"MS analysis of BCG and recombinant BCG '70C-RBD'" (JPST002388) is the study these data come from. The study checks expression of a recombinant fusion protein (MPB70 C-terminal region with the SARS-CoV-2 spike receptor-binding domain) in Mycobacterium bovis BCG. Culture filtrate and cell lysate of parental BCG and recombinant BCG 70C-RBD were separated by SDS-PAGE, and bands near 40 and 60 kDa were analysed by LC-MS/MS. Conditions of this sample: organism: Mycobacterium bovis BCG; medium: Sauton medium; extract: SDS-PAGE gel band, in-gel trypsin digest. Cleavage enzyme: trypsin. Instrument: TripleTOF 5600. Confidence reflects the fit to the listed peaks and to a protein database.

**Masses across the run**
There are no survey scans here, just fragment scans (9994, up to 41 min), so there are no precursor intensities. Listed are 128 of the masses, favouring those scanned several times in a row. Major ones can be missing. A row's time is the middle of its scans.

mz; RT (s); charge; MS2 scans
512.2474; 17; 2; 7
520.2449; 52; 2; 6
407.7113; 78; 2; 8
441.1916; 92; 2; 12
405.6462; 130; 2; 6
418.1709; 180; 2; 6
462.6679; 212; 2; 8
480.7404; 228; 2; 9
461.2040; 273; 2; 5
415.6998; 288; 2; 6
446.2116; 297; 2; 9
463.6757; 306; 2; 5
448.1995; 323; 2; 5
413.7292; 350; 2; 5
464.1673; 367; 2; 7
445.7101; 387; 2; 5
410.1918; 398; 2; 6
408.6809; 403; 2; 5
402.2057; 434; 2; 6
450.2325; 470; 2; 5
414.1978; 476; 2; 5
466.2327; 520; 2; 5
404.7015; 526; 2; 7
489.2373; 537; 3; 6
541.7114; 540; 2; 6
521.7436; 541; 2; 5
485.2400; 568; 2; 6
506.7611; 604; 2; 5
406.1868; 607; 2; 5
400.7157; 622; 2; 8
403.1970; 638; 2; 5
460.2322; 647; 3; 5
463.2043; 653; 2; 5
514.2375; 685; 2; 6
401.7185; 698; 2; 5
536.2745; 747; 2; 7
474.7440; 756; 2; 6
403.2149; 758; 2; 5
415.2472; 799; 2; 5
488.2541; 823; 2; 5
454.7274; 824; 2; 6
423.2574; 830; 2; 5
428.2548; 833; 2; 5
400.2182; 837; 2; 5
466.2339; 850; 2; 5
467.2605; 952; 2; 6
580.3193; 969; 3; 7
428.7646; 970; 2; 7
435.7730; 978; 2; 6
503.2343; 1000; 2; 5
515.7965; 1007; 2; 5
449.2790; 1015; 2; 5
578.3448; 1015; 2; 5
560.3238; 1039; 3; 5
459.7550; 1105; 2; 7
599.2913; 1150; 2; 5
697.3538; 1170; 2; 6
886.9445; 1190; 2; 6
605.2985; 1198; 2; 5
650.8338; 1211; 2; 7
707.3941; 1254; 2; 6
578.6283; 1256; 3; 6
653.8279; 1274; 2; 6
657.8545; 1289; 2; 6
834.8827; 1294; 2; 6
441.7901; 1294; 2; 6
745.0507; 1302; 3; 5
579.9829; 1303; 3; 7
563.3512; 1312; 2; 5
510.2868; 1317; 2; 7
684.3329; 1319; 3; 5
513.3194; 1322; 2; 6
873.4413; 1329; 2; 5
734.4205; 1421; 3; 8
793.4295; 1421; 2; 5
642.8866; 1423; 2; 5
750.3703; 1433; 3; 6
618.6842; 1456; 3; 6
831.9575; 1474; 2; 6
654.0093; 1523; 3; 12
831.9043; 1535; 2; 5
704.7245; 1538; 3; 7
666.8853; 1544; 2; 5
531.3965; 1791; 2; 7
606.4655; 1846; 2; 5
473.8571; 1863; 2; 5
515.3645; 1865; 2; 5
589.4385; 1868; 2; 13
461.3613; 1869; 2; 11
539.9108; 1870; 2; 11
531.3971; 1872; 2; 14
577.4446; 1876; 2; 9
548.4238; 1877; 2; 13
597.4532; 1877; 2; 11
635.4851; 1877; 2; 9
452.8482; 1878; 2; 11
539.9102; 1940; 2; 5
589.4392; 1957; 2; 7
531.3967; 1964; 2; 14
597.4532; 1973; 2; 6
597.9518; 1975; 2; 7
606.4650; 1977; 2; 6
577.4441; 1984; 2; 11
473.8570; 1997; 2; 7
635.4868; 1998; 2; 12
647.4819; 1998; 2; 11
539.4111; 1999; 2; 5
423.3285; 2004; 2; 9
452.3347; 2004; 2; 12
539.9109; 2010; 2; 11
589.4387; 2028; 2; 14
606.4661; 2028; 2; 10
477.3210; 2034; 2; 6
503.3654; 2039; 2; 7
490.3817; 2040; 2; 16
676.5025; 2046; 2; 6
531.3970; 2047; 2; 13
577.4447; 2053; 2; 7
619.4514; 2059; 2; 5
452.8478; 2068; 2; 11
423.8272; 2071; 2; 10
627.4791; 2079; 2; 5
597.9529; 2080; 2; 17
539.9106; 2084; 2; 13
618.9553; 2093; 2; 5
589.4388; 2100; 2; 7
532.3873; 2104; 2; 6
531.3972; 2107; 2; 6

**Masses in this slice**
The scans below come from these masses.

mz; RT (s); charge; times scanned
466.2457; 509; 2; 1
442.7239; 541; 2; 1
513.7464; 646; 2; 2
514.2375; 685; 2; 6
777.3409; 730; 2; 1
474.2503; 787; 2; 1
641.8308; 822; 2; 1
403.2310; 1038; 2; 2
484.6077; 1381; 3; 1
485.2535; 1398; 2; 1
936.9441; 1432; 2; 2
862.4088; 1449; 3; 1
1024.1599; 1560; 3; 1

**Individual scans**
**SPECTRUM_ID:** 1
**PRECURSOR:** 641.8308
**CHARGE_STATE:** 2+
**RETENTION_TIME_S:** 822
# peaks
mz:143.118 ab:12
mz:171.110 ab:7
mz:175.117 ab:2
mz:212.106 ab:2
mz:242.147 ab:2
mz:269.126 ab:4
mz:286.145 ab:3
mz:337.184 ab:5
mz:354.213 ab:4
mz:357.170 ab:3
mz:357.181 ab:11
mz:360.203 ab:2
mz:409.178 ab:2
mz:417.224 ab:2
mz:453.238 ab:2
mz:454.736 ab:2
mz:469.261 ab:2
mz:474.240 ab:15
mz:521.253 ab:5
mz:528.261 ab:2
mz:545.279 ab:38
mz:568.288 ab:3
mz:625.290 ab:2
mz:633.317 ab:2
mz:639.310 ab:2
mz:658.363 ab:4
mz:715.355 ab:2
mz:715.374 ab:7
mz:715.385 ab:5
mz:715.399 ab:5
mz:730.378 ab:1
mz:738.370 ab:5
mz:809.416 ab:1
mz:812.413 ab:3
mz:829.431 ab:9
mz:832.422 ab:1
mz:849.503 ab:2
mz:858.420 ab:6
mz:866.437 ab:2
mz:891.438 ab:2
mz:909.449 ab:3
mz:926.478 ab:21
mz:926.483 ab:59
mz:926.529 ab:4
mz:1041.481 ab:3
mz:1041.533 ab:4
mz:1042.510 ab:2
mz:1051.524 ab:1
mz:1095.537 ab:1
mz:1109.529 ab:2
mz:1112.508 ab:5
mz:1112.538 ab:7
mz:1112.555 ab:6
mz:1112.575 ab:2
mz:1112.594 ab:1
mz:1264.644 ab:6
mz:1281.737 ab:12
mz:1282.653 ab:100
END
Call: AVADPNGIAGGGAGR
Match probability: 90%
Assigned peaks: a(2) (143.118), b(2) (171.110), y(1) (175.117), int(PN) (212.106), b(3) (242.147), int(PNG) (269.126), y(3)-NH3 (286.145), b(4) (357.181), y(4) (360.203), y(5) (417.224), y(6) (474.240), y(12)++ (521.253), y(7)-NH3 (528.261), y(7) (545.279), b(6) (568.288), b(7) (625.290), parent-NH3++ (633.317), y(8) (658.363), y(9) (715.385), b(8) (738.370), b(9) (809.416), y(10)-NH3 (812.413), y(10) (829.431), b(10) (866.437), y(11)-NH3 (909.449), y(11) (926.478), y(12) (1041.481), b(13) (1051.524), y(13)-NH3 (1095.537), y(13) (1112.538), parent (1282.653)

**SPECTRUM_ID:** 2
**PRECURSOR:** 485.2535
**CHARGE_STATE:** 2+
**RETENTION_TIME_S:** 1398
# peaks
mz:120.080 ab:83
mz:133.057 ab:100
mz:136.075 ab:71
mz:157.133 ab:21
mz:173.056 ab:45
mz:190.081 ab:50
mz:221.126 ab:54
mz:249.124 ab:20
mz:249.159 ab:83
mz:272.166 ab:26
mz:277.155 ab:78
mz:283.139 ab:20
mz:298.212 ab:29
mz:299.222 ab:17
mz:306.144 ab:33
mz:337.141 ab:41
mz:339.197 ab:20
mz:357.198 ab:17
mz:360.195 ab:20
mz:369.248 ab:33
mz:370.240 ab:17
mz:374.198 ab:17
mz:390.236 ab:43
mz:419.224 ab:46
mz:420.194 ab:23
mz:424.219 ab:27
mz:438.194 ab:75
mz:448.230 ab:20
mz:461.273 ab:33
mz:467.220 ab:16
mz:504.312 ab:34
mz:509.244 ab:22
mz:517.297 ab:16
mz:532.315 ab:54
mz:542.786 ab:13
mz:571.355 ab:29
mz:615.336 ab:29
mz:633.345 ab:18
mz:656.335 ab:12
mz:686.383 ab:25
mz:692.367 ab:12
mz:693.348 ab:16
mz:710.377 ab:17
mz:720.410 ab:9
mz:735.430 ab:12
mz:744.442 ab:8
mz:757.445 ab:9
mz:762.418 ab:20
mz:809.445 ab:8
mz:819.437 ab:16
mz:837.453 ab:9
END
Call: YLLAATFGN
Match probability: 99%
Assigned peaks: Imm-F (120.080), y(1) (133.057), Imm-Y (136.075), y(2)-NH3 (173.056), y(2) (190.081), int(TF-CO) (221.126), int(TF) (249.124), a(2) (249.159), b(2) (277.155), int(LLA) (298.212), int(TFG) (306.144), y(3) (337.141), int(LLAA) (369.248), b(3) (390.236), y(4)-H2O (420.194), y(4) (438.194), b(4) (461.273), a(5) (504.312), y(5) (509.244), b(5) (532.315), b(6)-H2O (615.336), b(6) (633.345), y(7) (693.348), b(7)-H2O (762.418), a(8) (809.445), b(8)-H2O (819.437), b(8) (837.453)

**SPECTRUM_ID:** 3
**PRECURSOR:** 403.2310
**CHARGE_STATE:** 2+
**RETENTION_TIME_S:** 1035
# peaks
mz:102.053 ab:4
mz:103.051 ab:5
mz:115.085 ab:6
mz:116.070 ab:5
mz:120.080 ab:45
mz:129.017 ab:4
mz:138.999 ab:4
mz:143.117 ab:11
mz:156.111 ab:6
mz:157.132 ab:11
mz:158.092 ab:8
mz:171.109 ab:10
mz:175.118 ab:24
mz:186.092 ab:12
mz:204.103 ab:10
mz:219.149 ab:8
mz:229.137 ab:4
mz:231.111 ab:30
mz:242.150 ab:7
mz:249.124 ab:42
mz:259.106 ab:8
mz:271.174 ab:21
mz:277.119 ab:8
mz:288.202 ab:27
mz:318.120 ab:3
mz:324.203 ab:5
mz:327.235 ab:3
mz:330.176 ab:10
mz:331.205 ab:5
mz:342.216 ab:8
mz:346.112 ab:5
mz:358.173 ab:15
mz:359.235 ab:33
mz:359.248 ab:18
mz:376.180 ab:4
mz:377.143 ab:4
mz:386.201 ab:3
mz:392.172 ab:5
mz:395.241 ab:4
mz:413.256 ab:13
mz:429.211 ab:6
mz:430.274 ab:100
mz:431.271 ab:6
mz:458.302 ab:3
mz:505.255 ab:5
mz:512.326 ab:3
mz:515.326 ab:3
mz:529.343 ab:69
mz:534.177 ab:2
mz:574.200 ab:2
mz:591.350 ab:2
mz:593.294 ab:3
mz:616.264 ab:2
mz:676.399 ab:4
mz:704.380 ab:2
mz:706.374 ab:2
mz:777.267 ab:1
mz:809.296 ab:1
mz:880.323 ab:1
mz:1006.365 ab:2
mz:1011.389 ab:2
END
Call: EFVAALR
Match probability: 99%
Assigned peaks: a(1) (102.053), Imm-F (120.080), int(VA-CO) (143.117), y(1)-NH3 (158.092), int(VA) (171.109), y(1) (175.118), int(VAA) (242.150), a(2) (249.124), b(2)-H2O (259.106), y(2)-NH3 (271.174), b(2) (277.119), y(2) (288.202), y(3)-NH3 (342.216), b(3)-H2O (358.173), y(3) (359.235), b(3) (376.180), y(4)-NH3 (413.256), b(4)-H2O (429.211), y(4) (430.274), y(4) 13C (431.271), y(5)-NH3 (512.326), y(5) (529.343), y(6) (676.399)

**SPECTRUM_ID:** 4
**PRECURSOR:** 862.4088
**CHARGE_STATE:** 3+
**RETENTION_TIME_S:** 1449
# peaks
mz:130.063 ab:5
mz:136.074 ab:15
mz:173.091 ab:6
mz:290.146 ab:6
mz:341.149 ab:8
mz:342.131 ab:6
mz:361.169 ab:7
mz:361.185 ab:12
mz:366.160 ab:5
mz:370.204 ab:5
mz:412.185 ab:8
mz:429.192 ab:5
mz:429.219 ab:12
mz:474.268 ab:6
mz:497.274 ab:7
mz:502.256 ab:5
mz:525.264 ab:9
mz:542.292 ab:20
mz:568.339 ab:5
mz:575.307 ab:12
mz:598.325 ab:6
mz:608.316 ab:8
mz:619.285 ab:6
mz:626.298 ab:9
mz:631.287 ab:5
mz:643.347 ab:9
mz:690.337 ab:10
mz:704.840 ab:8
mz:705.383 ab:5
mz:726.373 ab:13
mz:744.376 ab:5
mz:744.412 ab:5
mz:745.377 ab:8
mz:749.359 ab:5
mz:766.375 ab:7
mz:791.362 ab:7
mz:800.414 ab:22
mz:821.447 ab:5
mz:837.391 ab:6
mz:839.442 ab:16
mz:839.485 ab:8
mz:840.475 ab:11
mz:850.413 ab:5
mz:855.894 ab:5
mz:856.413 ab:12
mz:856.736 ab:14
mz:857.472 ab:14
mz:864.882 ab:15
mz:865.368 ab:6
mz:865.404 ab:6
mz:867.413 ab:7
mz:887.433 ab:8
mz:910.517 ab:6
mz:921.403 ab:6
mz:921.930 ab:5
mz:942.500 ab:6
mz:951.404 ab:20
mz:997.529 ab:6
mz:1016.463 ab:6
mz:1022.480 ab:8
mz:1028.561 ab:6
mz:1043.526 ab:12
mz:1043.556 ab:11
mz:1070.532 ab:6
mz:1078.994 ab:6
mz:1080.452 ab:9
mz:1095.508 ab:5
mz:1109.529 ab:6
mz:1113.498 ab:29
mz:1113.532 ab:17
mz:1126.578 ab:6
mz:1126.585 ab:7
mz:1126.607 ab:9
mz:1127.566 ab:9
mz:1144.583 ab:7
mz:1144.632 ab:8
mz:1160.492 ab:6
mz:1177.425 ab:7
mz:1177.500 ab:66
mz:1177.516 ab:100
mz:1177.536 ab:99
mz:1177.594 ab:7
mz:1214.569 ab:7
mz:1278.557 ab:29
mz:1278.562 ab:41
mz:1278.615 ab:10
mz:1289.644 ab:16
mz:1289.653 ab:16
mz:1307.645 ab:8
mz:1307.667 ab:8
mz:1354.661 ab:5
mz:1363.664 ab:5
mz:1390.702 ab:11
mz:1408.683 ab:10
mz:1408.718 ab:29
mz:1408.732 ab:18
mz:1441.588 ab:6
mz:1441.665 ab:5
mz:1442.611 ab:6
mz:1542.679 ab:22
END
Call: TAANAITTLWTYTPENM(ox)DTLADR
Match probability: 99%
Assigned peaks: Imm-Y (136.074), b(2) (173.091), y(2) (290.146), b(4)-NH3 (341.149), y(3) (361.185), int(TYT) (366.160), int(ANAI) (370.204), b(5)-NH3 (412.185), b(5) (429.219), y(4) (474.268), b(6)-NH3 (525.264), b(6) (542.292), y(5) (575.307), b(7)-NH3 (626.298), y(11)-NH3++ (631.287), b(7) (643.347), y(6) (690.337), b(8)-H2O (726.373), b(8) (744.376), y(7) (837.391), b(9)-H2O (839.442), b(9)-NH3 (840.475), y(14)-H2O++ (855.894), parent-H2O+++ (856.413), parent-NH3+++ (856.736), b(9) (857.472), y(14)++ (864.882), y(8)-CH4SO (887.433), y(15)++ (921.403), y(8) (951.404), y(9)-CH4SO (1016.463), y(17)++ (1022.480), b(10) (1043.556), y(18)-NH3++ (1070.532), y(18)++ (1078.994), y(9) (1080.452), b(11)-H2O (1126.585), b(11)-NH3 (1127.566), b(11) (1144.583), y(10)-NH3 (1160.492), y(10) (1177.516), y(11)-CH4SO (1214.569), y(11) (1278.562), b(12)-H2O (1289.653), b(12) (1307.667), b(13)-H2O (1390.702), b(13) (1408.718), y(12) (1441.588), y(12) 13C (1442.611), y(13) (1542.679)

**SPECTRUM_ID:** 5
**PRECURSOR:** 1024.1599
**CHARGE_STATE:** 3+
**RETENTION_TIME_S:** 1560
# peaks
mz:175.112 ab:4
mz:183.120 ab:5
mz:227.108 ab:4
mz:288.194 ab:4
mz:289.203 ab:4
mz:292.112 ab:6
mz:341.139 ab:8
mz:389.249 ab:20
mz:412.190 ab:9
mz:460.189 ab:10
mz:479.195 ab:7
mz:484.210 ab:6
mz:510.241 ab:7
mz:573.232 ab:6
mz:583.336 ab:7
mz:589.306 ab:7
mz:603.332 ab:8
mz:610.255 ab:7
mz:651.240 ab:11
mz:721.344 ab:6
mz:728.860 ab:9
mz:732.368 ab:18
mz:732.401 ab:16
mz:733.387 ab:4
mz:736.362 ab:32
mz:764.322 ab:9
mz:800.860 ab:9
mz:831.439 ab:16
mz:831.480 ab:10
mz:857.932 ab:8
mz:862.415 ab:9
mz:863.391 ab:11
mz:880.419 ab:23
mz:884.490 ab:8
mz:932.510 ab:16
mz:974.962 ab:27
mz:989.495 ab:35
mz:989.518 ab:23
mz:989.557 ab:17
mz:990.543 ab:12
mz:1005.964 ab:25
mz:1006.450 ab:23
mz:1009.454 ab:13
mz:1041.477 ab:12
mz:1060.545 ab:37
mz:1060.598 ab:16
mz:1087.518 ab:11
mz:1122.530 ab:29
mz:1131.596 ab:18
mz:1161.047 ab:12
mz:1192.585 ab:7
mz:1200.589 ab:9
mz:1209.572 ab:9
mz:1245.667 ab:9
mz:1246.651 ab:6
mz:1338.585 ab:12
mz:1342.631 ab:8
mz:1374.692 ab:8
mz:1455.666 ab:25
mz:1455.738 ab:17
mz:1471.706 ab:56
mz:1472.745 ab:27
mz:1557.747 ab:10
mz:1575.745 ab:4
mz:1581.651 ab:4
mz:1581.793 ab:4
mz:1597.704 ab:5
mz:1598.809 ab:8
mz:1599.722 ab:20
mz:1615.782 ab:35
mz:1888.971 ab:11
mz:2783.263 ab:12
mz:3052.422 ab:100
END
Call: QYGFGDLVELSM(ox)VGSPENAAGTVEDVTLR
Match probability: 99%
Assigned peaks: y(1) (175.112), y(2) (288.194), int(PEN) (341.139), y(3) (389.249), b(4)-NH3 (479.195), y(5) (603.332), b(6)-NH3 (651.240), y(6) (732.401), y(14)++ (736.362), b(7)-NH3 (764.322), y(7) (831.439), y(17)++ (857.932), b(8)-H2O (862.415), b(8)-NH3 (863.391), b(8) (880.419), y(8) (932.510), y(19)++ (974.962), y(9) (989.518), b(9) (1009.454), y(10) (1060.545), y(21)-NH3++ (1087.518), b(10) (1122.530), y(11) (1131.596), b(11)-NH3 (1192.585), b(11) (1209.572), y(12) (1245.667), y(12) 13C (1246.651), b(12)-H2O (1338.585), y(13) (1374.692), b(13) (1455.666), y(14) (1471.706), y(16)-NH3 (1598.809), b(15) (1599.722), y(16) (1615.782), b(27) (2783.263)

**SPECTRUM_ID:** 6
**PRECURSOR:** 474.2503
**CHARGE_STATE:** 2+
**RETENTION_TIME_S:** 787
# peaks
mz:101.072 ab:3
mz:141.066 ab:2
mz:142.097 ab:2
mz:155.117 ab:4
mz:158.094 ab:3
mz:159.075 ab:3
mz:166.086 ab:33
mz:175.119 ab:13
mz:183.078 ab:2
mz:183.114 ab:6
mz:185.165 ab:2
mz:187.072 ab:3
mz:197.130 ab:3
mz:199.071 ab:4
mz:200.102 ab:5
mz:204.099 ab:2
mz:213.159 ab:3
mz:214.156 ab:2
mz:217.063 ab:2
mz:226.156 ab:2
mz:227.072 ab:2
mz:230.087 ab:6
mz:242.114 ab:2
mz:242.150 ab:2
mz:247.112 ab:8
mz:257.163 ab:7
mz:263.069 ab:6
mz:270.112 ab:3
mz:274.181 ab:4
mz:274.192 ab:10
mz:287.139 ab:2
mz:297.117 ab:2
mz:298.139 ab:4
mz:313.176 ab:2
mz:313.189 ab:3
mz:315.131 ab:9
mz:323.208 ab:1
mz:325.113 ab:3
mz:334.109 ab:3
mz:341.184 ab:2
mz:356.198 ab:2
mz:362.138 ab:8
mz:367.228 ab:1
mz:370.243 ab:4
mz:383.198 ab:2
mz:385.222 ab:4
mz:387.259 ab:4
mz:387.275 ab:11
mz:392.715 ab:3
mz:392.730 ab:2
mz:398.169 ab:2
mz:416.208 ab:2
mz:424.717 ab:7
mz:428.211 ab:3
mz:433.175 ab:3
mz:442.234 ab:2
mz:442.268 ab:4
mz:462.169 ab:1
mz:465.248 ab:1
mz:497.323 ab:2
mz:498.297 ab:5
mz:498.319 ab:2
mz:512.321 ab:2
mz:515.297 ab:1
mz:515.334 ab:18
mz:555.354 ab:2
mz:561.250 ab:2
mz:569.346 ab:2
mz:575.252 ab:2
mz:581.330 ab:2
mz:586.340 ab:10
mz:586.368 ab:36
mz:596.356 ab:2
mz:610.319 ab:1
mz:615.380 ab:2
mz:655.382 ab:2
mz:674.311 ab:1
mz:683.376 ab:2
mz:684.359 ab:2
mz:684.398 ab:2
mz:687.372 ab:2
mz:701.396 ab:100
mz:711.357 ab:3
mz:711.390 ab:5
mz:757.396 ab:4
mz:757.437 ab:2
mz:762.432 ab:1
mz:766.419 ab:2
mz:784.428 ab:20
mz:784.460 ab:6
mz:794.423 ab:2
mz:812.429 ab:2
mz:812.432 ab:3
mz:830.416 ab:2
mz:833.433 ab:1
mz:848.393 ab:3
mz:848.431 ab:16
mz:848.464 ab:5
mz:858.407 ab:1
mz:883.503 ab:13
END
Call: VM(ox)DAQIVR
Match probability: 99%
Assigned peaks: Imm-Q (101.072), y(1)-NH3 (158.094), int(DA-CO) (159.075), y(1) (175.119), b(2)-CH4SO (183.114), int(IV-CO) (185.165), int(DA) (187.072), int(AQ) (200.102), int(IV) (213.159), int(QI-CO) (214.156), int(QI) (242.150), b(2) (247.112), y(2)-NH3 (257.163), int(M(ox)D) (263.069), y(2) (274.192), b(3)-CH4SO (298.139), int(AQI) (313.189), int(DAQ) (315.131), int(M(ox)DA) (334.109), b(3) (362.138), y(3)-NH3 (370.243), y(3) (387.275), y(7)-CH4SO++ (392.715), y(7)-NH3++ (416.208), y(7)++ (424.717), int(DAQI) (428.211), b(4) (433.175), int(M(ox)DAQ) (462.169), parent-H2O++ (465.248), y(4)-H2O (497.323), y(4)-NH3 (498.297), y(4) (515.334), y(5)-NH3 (569.346), y(5) (586.368), b(6)-CH4SO (610.319), b(6) (674.311), y(6)-H2O (683.376), y(6)-NH3 (684.359), y(6) (701.396), y(7)-CH4SO (784.428), y(7)-H2O (830.416), y(7) (848.431)

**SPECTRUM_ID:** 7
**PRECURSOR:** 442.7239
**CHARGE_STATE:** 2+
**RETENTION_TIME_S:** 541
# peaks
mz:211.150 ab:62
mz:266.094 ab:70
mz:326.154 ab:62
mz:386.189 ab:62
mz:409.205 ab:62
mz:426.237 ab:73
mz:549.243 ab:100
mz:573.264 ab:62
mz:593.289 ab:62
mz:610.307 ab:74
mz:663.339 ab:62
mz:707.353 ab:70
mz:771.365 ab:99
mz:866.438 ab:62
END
Call: LPTM(ox)NHR
Match probability: 99%
Assigned peaks: b(2) (211.150), y(6)++ (386.189), y(3)-NH3 (409.205), y(3) (426.237), b(5) (573.264), y(5)-CH4SO (610.307), y(6) (771.365)

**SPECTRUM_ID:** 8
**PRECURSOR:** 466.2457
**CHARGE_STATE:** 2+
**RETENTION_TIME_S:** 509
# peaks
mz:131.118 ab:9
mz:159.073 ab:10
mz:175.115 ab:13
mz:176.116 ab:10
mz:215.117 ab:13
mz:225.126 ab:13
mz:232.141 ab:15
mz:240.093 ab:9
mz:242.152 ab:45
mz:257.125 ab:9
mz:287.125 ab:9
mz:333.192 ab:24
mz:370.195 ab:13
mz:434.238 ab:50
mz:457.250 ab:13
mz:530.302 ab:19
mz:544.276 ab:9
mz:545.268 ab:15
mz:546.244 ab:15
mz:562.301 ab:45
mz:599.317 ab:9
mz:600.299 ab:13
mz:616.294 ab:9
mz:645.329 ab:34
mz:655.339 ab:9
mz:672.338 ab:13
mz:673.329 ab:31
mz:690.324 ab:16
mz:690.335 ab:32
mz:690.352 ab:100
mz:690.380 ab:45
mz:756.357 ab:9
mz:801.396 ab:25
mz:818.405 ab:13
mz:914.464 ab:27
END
Call: IQQQTTGR
Match probability: 90%
Assigned peaks: y(1) (175.115), y(2)-NH3 (215.117), b(2)-NH3 (225.126), y(2) (232.141), b(2) (242.152), int(QQ) (257.125), y(3) (333.192), b(3) (370.195), y(4) (434.238), parent-H2O++ (457.250), y(5)-H2O (544.276), y(5)-NH3 (545.268), y(5) (562.301), b(5) (599.317), y(6)-H2O (672.338), y(6)-NH3 (673.329), y(6) (690.352), y(7)-NH3 (801.396), y(7) (818.405)

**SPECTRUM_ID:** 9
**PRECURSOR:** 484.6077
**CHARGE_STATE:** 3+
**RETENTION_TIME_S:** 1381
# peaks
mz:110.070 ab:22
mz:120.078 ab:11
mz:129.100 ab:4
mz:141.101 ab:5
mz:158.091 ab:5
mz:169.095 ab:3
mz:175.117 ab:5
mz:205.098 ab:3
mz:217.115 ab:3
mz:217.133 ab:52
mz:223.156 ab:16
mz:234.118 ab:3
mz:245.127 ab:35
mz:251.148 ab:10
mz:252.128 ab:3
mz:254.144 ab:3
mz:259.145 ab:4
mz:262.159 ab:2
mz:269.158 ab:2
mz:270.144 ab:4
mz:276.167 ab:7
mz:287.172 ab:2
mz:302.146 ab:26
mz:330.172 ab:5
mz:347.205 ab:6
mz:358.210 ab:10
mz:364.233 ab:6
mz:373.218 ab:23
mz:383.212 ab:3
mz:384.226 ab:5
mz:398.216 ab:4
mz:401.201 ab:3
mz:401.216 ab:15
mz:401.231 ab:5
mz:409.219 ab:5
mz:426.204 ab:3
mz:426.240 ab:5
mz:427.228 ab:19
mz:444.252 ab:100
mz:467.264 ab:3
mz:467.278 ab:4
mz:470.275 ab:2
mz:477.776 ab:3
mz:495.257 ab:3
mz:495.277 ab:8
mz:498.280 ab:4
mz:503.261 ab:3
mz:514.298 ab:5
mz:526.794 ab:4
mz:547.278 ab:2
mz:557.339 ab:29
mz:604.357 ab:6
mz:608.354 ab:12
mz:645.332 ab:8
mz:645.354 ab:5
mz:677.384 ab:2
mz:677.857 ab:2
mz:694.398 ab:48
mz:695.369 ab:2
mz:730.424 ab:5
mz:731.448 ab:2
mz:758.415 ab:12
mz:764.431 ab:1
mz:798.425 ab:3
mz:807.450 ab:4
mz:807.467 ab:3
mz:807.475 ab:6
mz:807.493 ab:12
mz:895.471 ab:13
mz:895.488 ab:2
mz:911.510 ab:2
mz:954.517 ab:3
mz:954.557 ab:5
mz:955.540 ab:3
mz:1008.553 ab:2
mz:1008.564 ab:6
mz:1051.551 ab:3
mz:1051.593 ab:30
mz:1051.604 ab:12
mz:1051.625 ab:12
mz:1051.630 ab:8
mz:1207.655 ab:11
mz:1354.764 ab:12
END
Call: PFGVPFIHIPATR
Match probability: 99%
Assigned peaks: Imm-H (110.070), Imm-F (120.078), int(PA-CO) (141.101), y(1)-NH3 (158.091), int(PA) (169.095), y(1) (175.117), int(FG) (205.098), a(2) (217.133), int(IH-CO) (223.156), b(2) (245.127), int(IH) (251.148), y(2)-NH3 (259.145), int(PAT) (270.144), y(2) (276.167), b(3) (302.146), y(3)-NH3 (330.172), y(3) (347.205), int(PFI) (358.210), int(IHI) (364.233), a(4) (373.218), b(4)-H2O (383.212), y(10)+++ (384.226), int(FIH) (398.216), b(4) (401.216), y(4)-H2O (426.240), y(4)-NH3 (427.228), y(4) (444.252), a(5) (470.275), y(8)++ (477.776), int(PFIH) (495.277), b(5) (498.280), y(5) (557.339), y(11)++ (604.357), int(PFIHI) (608.354), b(6) (645.332), y(6)-NH3 (677.384), y(6) (694.398), a(7) (730.424), b(7) (758.415), y(7) (807.475), b(8) (895.488), y(8) (954.557), b(9) (1008.564), y(9) (1051.604), y(11) (1207.655), y(12) (1354.764)

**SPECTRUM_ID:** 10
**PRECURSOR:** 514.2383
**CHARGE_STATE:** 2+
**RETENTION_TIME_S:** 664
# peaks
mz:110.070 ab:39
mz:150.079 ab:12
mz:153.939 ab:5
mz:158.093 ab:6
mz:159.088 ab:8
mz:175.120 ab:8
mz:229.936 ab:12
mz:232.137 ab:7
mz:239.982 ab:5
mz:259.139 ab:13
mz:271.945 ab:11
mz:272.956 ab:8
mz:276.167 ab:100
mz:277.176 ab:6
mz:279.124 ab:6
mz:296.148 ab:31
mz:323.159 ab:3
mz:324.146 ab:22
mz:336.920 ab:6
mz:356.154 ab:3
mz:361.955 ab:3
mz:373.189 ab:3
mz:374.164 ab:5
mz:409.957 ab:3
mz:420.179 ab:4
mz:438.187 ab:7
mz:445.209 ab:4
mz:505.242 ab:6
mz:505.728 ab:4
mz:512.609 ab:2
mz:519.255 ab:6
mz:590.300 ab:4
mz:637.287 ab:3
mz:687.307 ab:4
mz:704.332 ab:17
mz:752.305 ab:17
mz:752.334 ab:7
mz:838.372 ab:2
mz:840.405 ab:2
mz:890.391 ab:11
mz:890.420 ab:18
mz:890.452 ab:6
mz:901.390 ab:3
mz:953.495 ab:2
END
Call: HWNAGAN(deam)TR
Match probability: 99%
Assigned peaks: Imm-H (110.070), y(1)-NH3 (158.093), y(1) (175.120), y(2)-NH3 (259.139), y(2) (276.167), a(2) (296.148), b(2) (324.146), y(3)-H2O (373.189), y(3)-NH3 (374.164), b(3)-H2O (420.179), b(3) (438.187), y(4)-NH3 (445.209), parent-H2O++ (505.242), parent-NH3++ (505.728), y(5) (519.255), y(6) (590.300), b(6) (637.287), y(7)-NH3 (687.307), y(7) (704.332), b(7) (752.305), y(8) (890.420)

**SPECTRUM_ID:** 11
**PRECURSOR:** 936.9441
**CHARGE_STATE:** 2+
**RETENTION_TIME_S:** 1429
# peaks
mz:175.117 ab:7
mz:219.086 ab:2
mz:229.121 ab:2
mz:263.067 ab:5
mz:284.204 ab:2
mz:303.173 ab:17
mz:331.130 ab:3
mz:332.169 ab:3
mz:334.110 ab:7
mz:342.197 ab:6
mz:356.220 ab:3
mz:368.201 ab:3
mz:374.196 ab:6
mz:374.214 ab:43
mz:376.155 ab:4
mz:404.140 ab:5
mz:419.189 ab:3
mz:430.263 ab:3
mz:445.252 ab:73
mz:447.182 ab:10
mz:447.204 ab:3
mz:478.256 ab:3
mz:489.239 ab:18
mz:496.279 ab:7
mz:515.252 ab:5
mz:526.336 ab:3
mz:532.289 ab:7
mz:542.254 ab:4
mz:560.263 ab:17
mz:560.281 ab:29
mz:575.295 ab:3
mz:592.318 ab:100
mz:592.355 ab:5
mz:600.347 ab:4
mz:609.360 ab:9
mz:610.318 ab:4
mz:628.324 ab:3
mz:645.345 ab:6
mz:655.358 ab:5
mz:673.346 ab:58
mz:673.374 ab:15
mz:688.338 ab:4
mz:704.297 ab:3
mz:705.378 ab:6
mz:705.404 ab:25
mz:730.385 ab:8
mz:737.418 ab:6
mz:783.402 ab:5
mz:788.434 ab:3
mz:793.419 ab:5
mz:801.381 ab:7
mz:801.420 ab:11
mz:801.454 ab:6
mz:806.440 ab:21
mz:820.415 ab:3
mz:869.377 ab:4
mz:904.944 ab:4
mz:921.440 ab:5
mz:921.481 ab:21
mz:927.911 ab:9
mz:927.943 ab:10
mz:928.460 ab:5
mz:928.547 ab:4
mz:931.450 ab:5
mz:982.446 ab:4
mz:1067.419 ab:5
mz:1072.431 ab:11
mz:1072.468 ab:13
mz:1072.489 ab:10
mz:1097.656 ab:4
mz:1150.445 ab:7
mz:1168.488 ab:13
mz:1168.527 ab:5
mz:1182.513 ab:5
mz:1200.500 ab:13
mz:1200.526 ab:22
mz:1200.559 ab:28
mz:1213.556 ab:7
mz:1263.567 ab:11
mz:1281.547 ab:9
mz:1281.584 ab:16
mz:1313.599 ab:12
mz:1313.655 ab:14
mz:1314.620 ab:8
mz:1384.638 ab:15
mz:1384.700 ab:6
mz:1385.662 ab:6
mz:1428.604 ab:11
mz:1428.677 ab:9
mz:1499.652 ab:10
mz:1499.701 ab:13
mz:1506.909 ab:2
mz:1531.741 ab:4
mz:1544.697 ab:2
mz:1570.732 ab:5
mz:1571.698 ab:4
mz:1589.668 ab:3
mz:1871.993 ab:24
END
Call: LLDM(ox)ALGAC(triox)DTLFAAQR
Match probability: 90%
Assigned peaks: y(1) (175.117), int(LD) (229.121), int(DM(ox)) (263.067), y(2) (303.173), int(DM(ox)A) (334.110), b(3) (342.197), y(3) (374.214), int(LDM(ox)) (376.155), y(4) (445.252), int(LDM(ox)A) (447.182), b(4) (489.239), b(5)-CH4SO (496.279), b(5)-H2O (542.254), b(5) (560.281), y(5)-NH3 (575.295), y(5) (592.318), b(6)-CH4SO (609.360), b(6)-H2O (655.358), b(6) (673.346), y(6) (705.404), b(7) (730.385), b(8)-CH4SO (737.418), b(8)-H2O (783.402), y(7)-H2O (788.434), b(8) (801.420), y(7) (806.440), parent-CH4SO++ (904.944), y(8) (921.481), parent-H2O++ (927.943), parent-NH3++ (928.460), b(10) (1067.419), y(9) (1072.468), b(11)-H2O (1150.445), b(11) (1168.488), y(11)-H2O (1182.513), y(11) (1200.526), b(12)-H2O (1263.567), b(12) (1281.584), y(12) (1313.599), y(12) 13C (1314.620), y(13) (1384.638), y(13) 13C (1385.662), b(13) (1428.604), b(14) (1499.652), y(14) (1531.741), b(15) (1570.732)

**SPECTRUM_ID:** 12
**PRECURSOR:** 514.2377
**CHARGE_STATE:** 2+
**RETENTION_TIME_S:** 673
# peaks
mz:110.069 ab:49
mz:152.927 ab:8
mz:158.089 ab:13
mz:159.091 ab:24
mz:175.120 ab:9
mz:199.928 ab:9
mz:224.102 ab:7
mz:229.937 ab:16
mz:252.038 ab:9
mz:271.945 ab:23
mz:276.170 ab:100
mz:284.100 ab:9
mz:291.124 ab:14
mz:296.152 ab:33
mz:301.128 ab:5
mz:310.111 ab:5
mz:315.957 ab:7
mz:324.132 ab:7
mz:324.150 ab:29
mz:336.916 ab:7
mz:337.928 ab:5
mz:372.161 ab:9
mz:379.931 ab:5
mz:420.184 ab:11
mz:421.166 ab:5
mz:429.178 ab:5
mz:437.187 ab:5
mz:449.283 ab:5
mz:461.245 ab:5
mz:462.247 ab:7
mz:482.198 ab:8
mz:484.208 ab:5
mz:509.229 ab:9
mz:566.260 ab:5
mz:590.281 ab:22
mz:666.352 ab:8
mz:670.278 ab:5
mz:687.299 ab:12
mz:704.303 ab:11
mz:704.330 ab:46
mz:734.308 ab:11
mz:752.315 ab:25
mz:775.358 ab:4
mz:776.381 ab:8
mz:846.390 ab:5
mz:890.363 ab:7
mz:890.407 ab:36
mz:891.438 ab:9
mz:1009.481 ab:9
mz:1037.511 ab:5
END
The same precursor as scan 10 and at about the same time. The peaks in common include that scan's b(2), b(7), y(1), y(2), y(7) and y(8).
Call: HWNAGAN(deam)TR
Match probability: 99%
Assigned peaks: Imm-H (110.069), y(1)-NH3 (158.089), Imm-W (159.091), y(1) (175.120), y(2) (276.170), a(2) (296.152), int(WN) (301.128), b(2) (324.150), b(3)-H2O (420.184), b(3)-NH3 (421.166), y(8)-NH3++ (437.187), y(4) (462.247), b(4) (509.229), b(5) (566.260), y(6) (590.281), y(7)-NH3 (687.299), y(7) (704.330), b(7)-H2O (734.308), b(7) (752.315), y(8) (890.407)

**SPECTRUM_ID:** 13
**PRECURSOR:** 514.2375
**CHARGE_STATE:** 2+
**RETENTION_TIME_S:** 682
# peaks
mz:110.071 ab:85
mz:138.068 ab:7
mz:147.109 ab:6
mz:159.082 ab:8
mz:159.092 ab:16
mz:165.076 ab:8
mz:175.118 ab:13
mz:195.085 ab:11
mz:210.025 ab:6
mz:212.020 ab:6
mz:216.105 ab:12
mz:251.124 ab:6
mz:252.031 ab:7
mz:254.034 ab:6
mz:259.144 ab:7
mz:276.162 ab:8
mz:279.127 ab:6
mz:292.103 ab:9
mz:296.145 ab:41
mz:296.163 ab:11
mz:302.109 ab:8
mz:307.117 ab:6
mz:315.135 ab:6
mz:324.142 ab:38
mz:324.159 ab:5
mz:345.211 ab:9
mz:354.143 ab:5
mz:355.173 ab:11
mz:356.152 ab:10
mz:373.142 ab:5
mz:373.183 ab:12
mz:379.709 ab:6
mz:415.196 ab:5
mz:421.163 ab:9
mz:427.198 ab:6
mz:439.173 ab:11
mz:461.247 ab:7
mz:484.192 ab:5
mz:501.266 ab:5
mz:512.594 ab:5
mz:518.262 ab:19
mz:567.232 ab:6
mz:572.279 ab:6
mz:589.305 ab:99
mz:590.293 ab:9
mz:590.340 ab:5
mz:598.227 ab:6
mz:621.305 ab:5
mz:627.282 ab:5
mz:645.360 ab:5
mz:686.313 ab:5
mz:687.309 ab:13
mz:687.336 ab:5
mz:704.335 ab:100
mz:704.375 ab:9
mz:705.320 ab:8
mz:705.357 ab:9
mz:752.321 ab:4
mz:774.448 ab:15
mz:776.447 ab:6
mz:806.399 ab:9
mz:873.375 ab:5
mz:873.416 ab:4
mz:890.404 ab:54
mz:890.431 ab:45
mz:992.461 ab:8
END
The same precursor as scan 12 and at about the same time. A modification may sit on another residue here, which would move the fragments between the two sites. The peaks in common include that scan's b(2), b(7), y(1), y(7) and y(8).
Call: HWN(deam)AGANTR
Match probability: 99%
Assigned peaks: Imm-H (110.071), Imm-W (159.092), y(1) (175.118), y(5)-NH3++ (251.124), y(2)-NH3 (259.144), y(2) (276.162), a(2) (296.145), int(WN(deam)) (302.109), int(N(deam)AGA) (315.135), b(2) (324.142), y(3)-NH3 (373.183), b(3)-H2O (421.163), b(8)++ (427.198), b(3) (439.173), y(4) (461.247), y(5) (518.262), b(5) (567.232), y(6)-NH3 (572.279), y(6) (589.305), y(7)-H2O (686.313), y(7)-NH3 (687.309), y(7) (704.335), b(7) (752.321), y(8)-NH3 (873.375), y(8) (890.404)

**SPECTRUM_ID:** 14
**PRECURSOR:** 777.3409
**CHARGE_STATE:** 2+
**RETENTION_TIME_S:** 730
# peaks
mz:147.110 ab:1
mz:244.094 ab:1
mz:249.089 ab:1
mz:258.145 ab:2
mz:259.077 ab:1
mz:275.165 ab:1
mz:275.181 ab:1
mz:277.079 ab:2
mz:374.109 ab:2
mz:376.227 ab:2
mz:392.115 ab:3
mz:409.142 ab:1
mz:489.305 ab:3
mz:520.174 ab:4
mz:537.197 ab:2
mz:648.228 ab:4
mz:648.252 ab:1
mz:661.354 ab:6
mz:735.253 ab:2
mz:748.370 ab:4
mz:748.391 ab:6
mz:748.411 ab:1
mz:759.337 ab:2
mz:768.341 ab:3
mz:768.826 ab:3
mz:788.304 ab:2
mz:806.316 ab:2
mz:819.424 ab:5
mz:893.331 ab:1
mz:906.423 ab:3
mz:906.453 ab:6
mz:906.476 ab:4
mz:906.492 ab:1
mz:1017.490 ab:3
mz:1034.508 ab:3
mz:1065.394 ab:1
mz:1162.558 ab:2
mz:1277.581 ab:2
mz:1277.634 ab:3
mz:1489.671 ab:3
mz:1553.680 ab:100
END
Call: M(ox)EDQQSASGDLTQK
Match probability: 99%
Assigned peaks: y(1) (147.110), a(2) (249.089), y(2)-NH3 (258.145), b(2)-H2O (259.077), y(2) (275.165), b(2) (277.079), b(3)-H2O (374.109), y(3) (376.227), b(3) (392.115), y(4) (489.305), b(4) (520.174), b(5) (648.228), y(6) (661.354), b(6) (735.253), y(7) (748.391), parent-H2O++ (768.341), parent-NH3++ (768.826), b(7)-H2O (788.304), b(7) (806.316), y(8) (819.424), b(8) (893.331), y(9) (906.453), y(10)-NH3 (1017.490), y(10) (1034.508), b(10) (1065.394), y(11) (1162.558), y(12) (1277.581), parent (1553.680)

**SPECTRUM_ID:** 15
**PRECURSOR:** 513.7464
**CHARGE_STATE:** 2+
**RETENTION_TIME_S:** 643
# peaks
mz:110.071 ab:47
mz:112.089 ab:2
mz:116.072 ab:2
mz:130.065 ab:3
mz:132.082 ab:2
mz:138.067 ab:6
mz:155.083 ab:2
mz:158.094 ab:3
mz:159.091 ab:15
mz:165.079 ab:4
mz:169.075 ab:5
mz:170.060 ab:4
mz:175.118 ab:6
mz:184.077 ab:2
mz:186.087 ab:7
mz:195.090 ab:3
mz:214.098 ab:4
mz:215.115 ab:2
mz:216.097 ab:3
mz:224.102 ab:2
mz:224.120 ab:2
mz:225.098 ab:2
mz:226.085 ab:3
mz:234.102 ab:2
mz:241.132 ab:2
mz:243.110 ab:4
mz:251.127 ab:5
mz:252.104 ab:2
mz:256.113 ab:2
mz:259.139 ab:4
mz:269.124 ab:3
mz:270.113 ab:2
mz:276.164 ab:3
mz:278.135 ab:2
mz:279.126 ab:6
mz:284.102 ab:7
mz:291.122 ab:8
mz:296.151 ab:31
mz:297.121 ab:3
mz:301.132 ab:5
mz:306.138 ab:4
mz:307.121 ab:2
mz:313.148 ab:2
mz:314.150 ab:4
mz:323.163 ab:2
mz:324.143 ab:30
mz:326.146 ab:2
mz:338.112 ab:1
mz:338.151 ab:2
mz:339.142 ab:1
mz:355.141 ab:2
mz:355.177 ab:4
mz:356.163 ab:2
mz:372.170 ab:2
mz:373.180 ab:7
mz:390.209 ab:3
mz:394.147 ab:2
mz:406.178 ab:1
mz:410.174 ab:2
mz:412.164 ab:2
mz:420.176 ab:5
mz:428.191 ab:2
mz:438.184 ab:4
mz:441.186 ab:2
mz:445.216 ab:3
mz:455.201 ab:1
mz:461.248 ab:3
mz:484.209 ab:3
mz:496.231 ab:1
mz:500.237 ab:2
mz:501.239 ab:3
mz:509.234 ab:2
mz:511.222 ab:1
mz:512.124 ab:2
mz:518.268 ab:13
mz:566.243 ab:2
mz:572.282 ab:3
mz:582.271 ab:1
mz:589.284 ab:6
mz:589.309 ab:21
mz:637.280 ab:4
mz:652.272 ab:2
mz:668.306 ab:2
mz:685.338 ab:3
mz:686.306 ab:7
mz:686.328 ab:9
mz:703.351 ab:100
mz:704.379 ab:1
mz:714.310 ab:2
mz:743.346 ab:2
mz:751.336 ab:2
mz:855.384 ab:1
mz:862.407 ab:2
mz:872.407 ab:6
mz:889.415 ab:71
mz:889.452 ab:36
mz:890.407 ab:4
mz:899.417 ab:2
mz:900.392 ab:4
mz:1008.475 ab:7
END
Compared with scan 13, the neutral mass is about 0.98 Da lighter. Shared peaks include that scan's b(2), y(1), y(2), y(4), y(5) and y(6). Moved by the same mass: scan 13's b(3) to 438.184, b(5) to 566.243, b(7) to 751.336, y(7) to 703.351, y(8) to 889.415.
Call: HWNAGANTR
Match probability: 99%
Assigned peaks: Imm-H (110.071), Imm-R-NH3 (112.089), y(1)-NH3 (158.094), Imm-W (159.091), y(1) (175.118), int(NA) (186.087), int(NT) (216.097), int(NAG) (243.110), y(5)-NH3++ (251.127), y(2)-NH3 (259.139), y(2) (276.164), a(2) (296.151), int(WN) (301.132), b(2)-H2O (306.138), int(NAGA) (314.150), b(2) (324.143), int(WNA) (372.170), y(3)-NH3 (373.180), y(3) (390.209), b(3)-H2O (420.176), b(3) (438.184), y(8)++ (445.216), y(4) (461.248), y(5)-NH3 (501.239), b(4) (509.234), y(5) (518.268), b(5) (566.243), y(6)-NH3 (572.282), y(6) (589.309), b(6) (637.280), y(7)-H2O (685.338), y(7)-NH3 (686.328), y(7) (703.351), b(7) (751.336), y(8)-NH3 (872.407), y(8) (889.415), y(8) 13C (890.407)

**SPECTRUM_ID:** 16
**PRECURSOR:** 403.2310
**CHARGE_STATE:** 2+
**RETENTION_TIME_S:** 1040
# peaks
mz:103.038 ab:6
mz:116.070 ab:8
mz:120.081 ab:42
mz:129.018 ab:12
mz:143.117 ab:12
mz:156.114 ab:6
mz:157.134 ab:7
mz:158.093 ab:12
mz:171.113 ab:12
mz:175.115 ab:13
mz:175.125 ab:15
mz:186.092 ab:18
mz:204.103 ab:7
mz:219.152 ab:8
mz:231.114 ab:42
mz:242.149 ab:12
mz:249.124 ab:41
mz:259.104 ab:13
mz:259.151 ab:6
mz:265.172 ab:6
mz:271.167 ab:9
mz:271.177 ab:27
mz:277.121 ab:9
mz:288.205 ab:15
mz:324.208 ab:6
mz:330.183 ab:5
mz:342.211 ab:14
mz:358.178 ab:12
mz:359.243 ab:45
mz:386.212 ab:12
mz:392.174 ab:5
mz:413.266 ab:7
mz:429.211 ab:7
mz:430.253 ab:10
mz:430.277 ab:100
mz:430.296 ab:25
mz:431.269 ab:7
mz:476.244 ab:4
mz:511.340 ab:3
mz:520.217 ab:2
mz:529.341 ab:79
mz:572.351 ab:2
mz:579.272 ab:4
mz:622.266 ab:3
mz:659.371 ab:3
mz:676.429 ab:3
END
Same precursor as scan 3 and at about the same time. Recurring here: that scan's b(2), y(1), y(2), y(3), y(4) and y(5).
Call: EFVAALR
Match probability: 99%
Assigned peaks: Imm-F (120.081), int(VA-CO) (143.117), y(1)-NH3 (158.093), int(VA) (171.113), y(1) (175.115), int(VAA) (242.149), a(2) (249.124), b(2)-H2O (259.104), y(5)++ (265.172), y(2)-NH3 (271.177), b(2) (277.121), y(2) (288.205), y(3)-NH3 (342.211), b(3)-H2O (358.178), y(3) (359.243), y(4)-NH3 (413.266), b(4)-H2O (429.211), y(4) (430.277), y(5) (529.341), y(6)-NH3 (659.371), y(6) (676.429)

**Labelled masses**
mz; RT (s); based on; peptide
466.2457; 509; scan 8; IQQQTTGR
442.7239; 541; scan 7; LPTM(ox)NHR
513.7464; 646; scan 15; HWNAGANTR
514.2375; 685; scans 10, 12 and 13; HWNAGAN(deam)TR
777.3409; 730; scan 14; M(ox)EDQQSASGDLTQK
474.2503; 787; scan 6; VM(ox)DAQIVR
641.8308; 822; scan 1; AVADPNGIAGGGAGR
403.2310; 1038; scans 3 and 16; EFVAALR
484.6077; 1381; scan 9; PFGVPFIHIPATR
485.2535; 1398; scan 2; YLLAATFGN
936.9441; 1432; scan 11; LLDM(ox)ALGAC(triox)DTLFAAQR
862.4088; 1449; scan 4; TAANAITTLWTYTPENM(ox)DTLADR
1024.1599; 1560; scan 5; QYGFGDLVELSM(ox)VGSPENAAGTVEDVTLR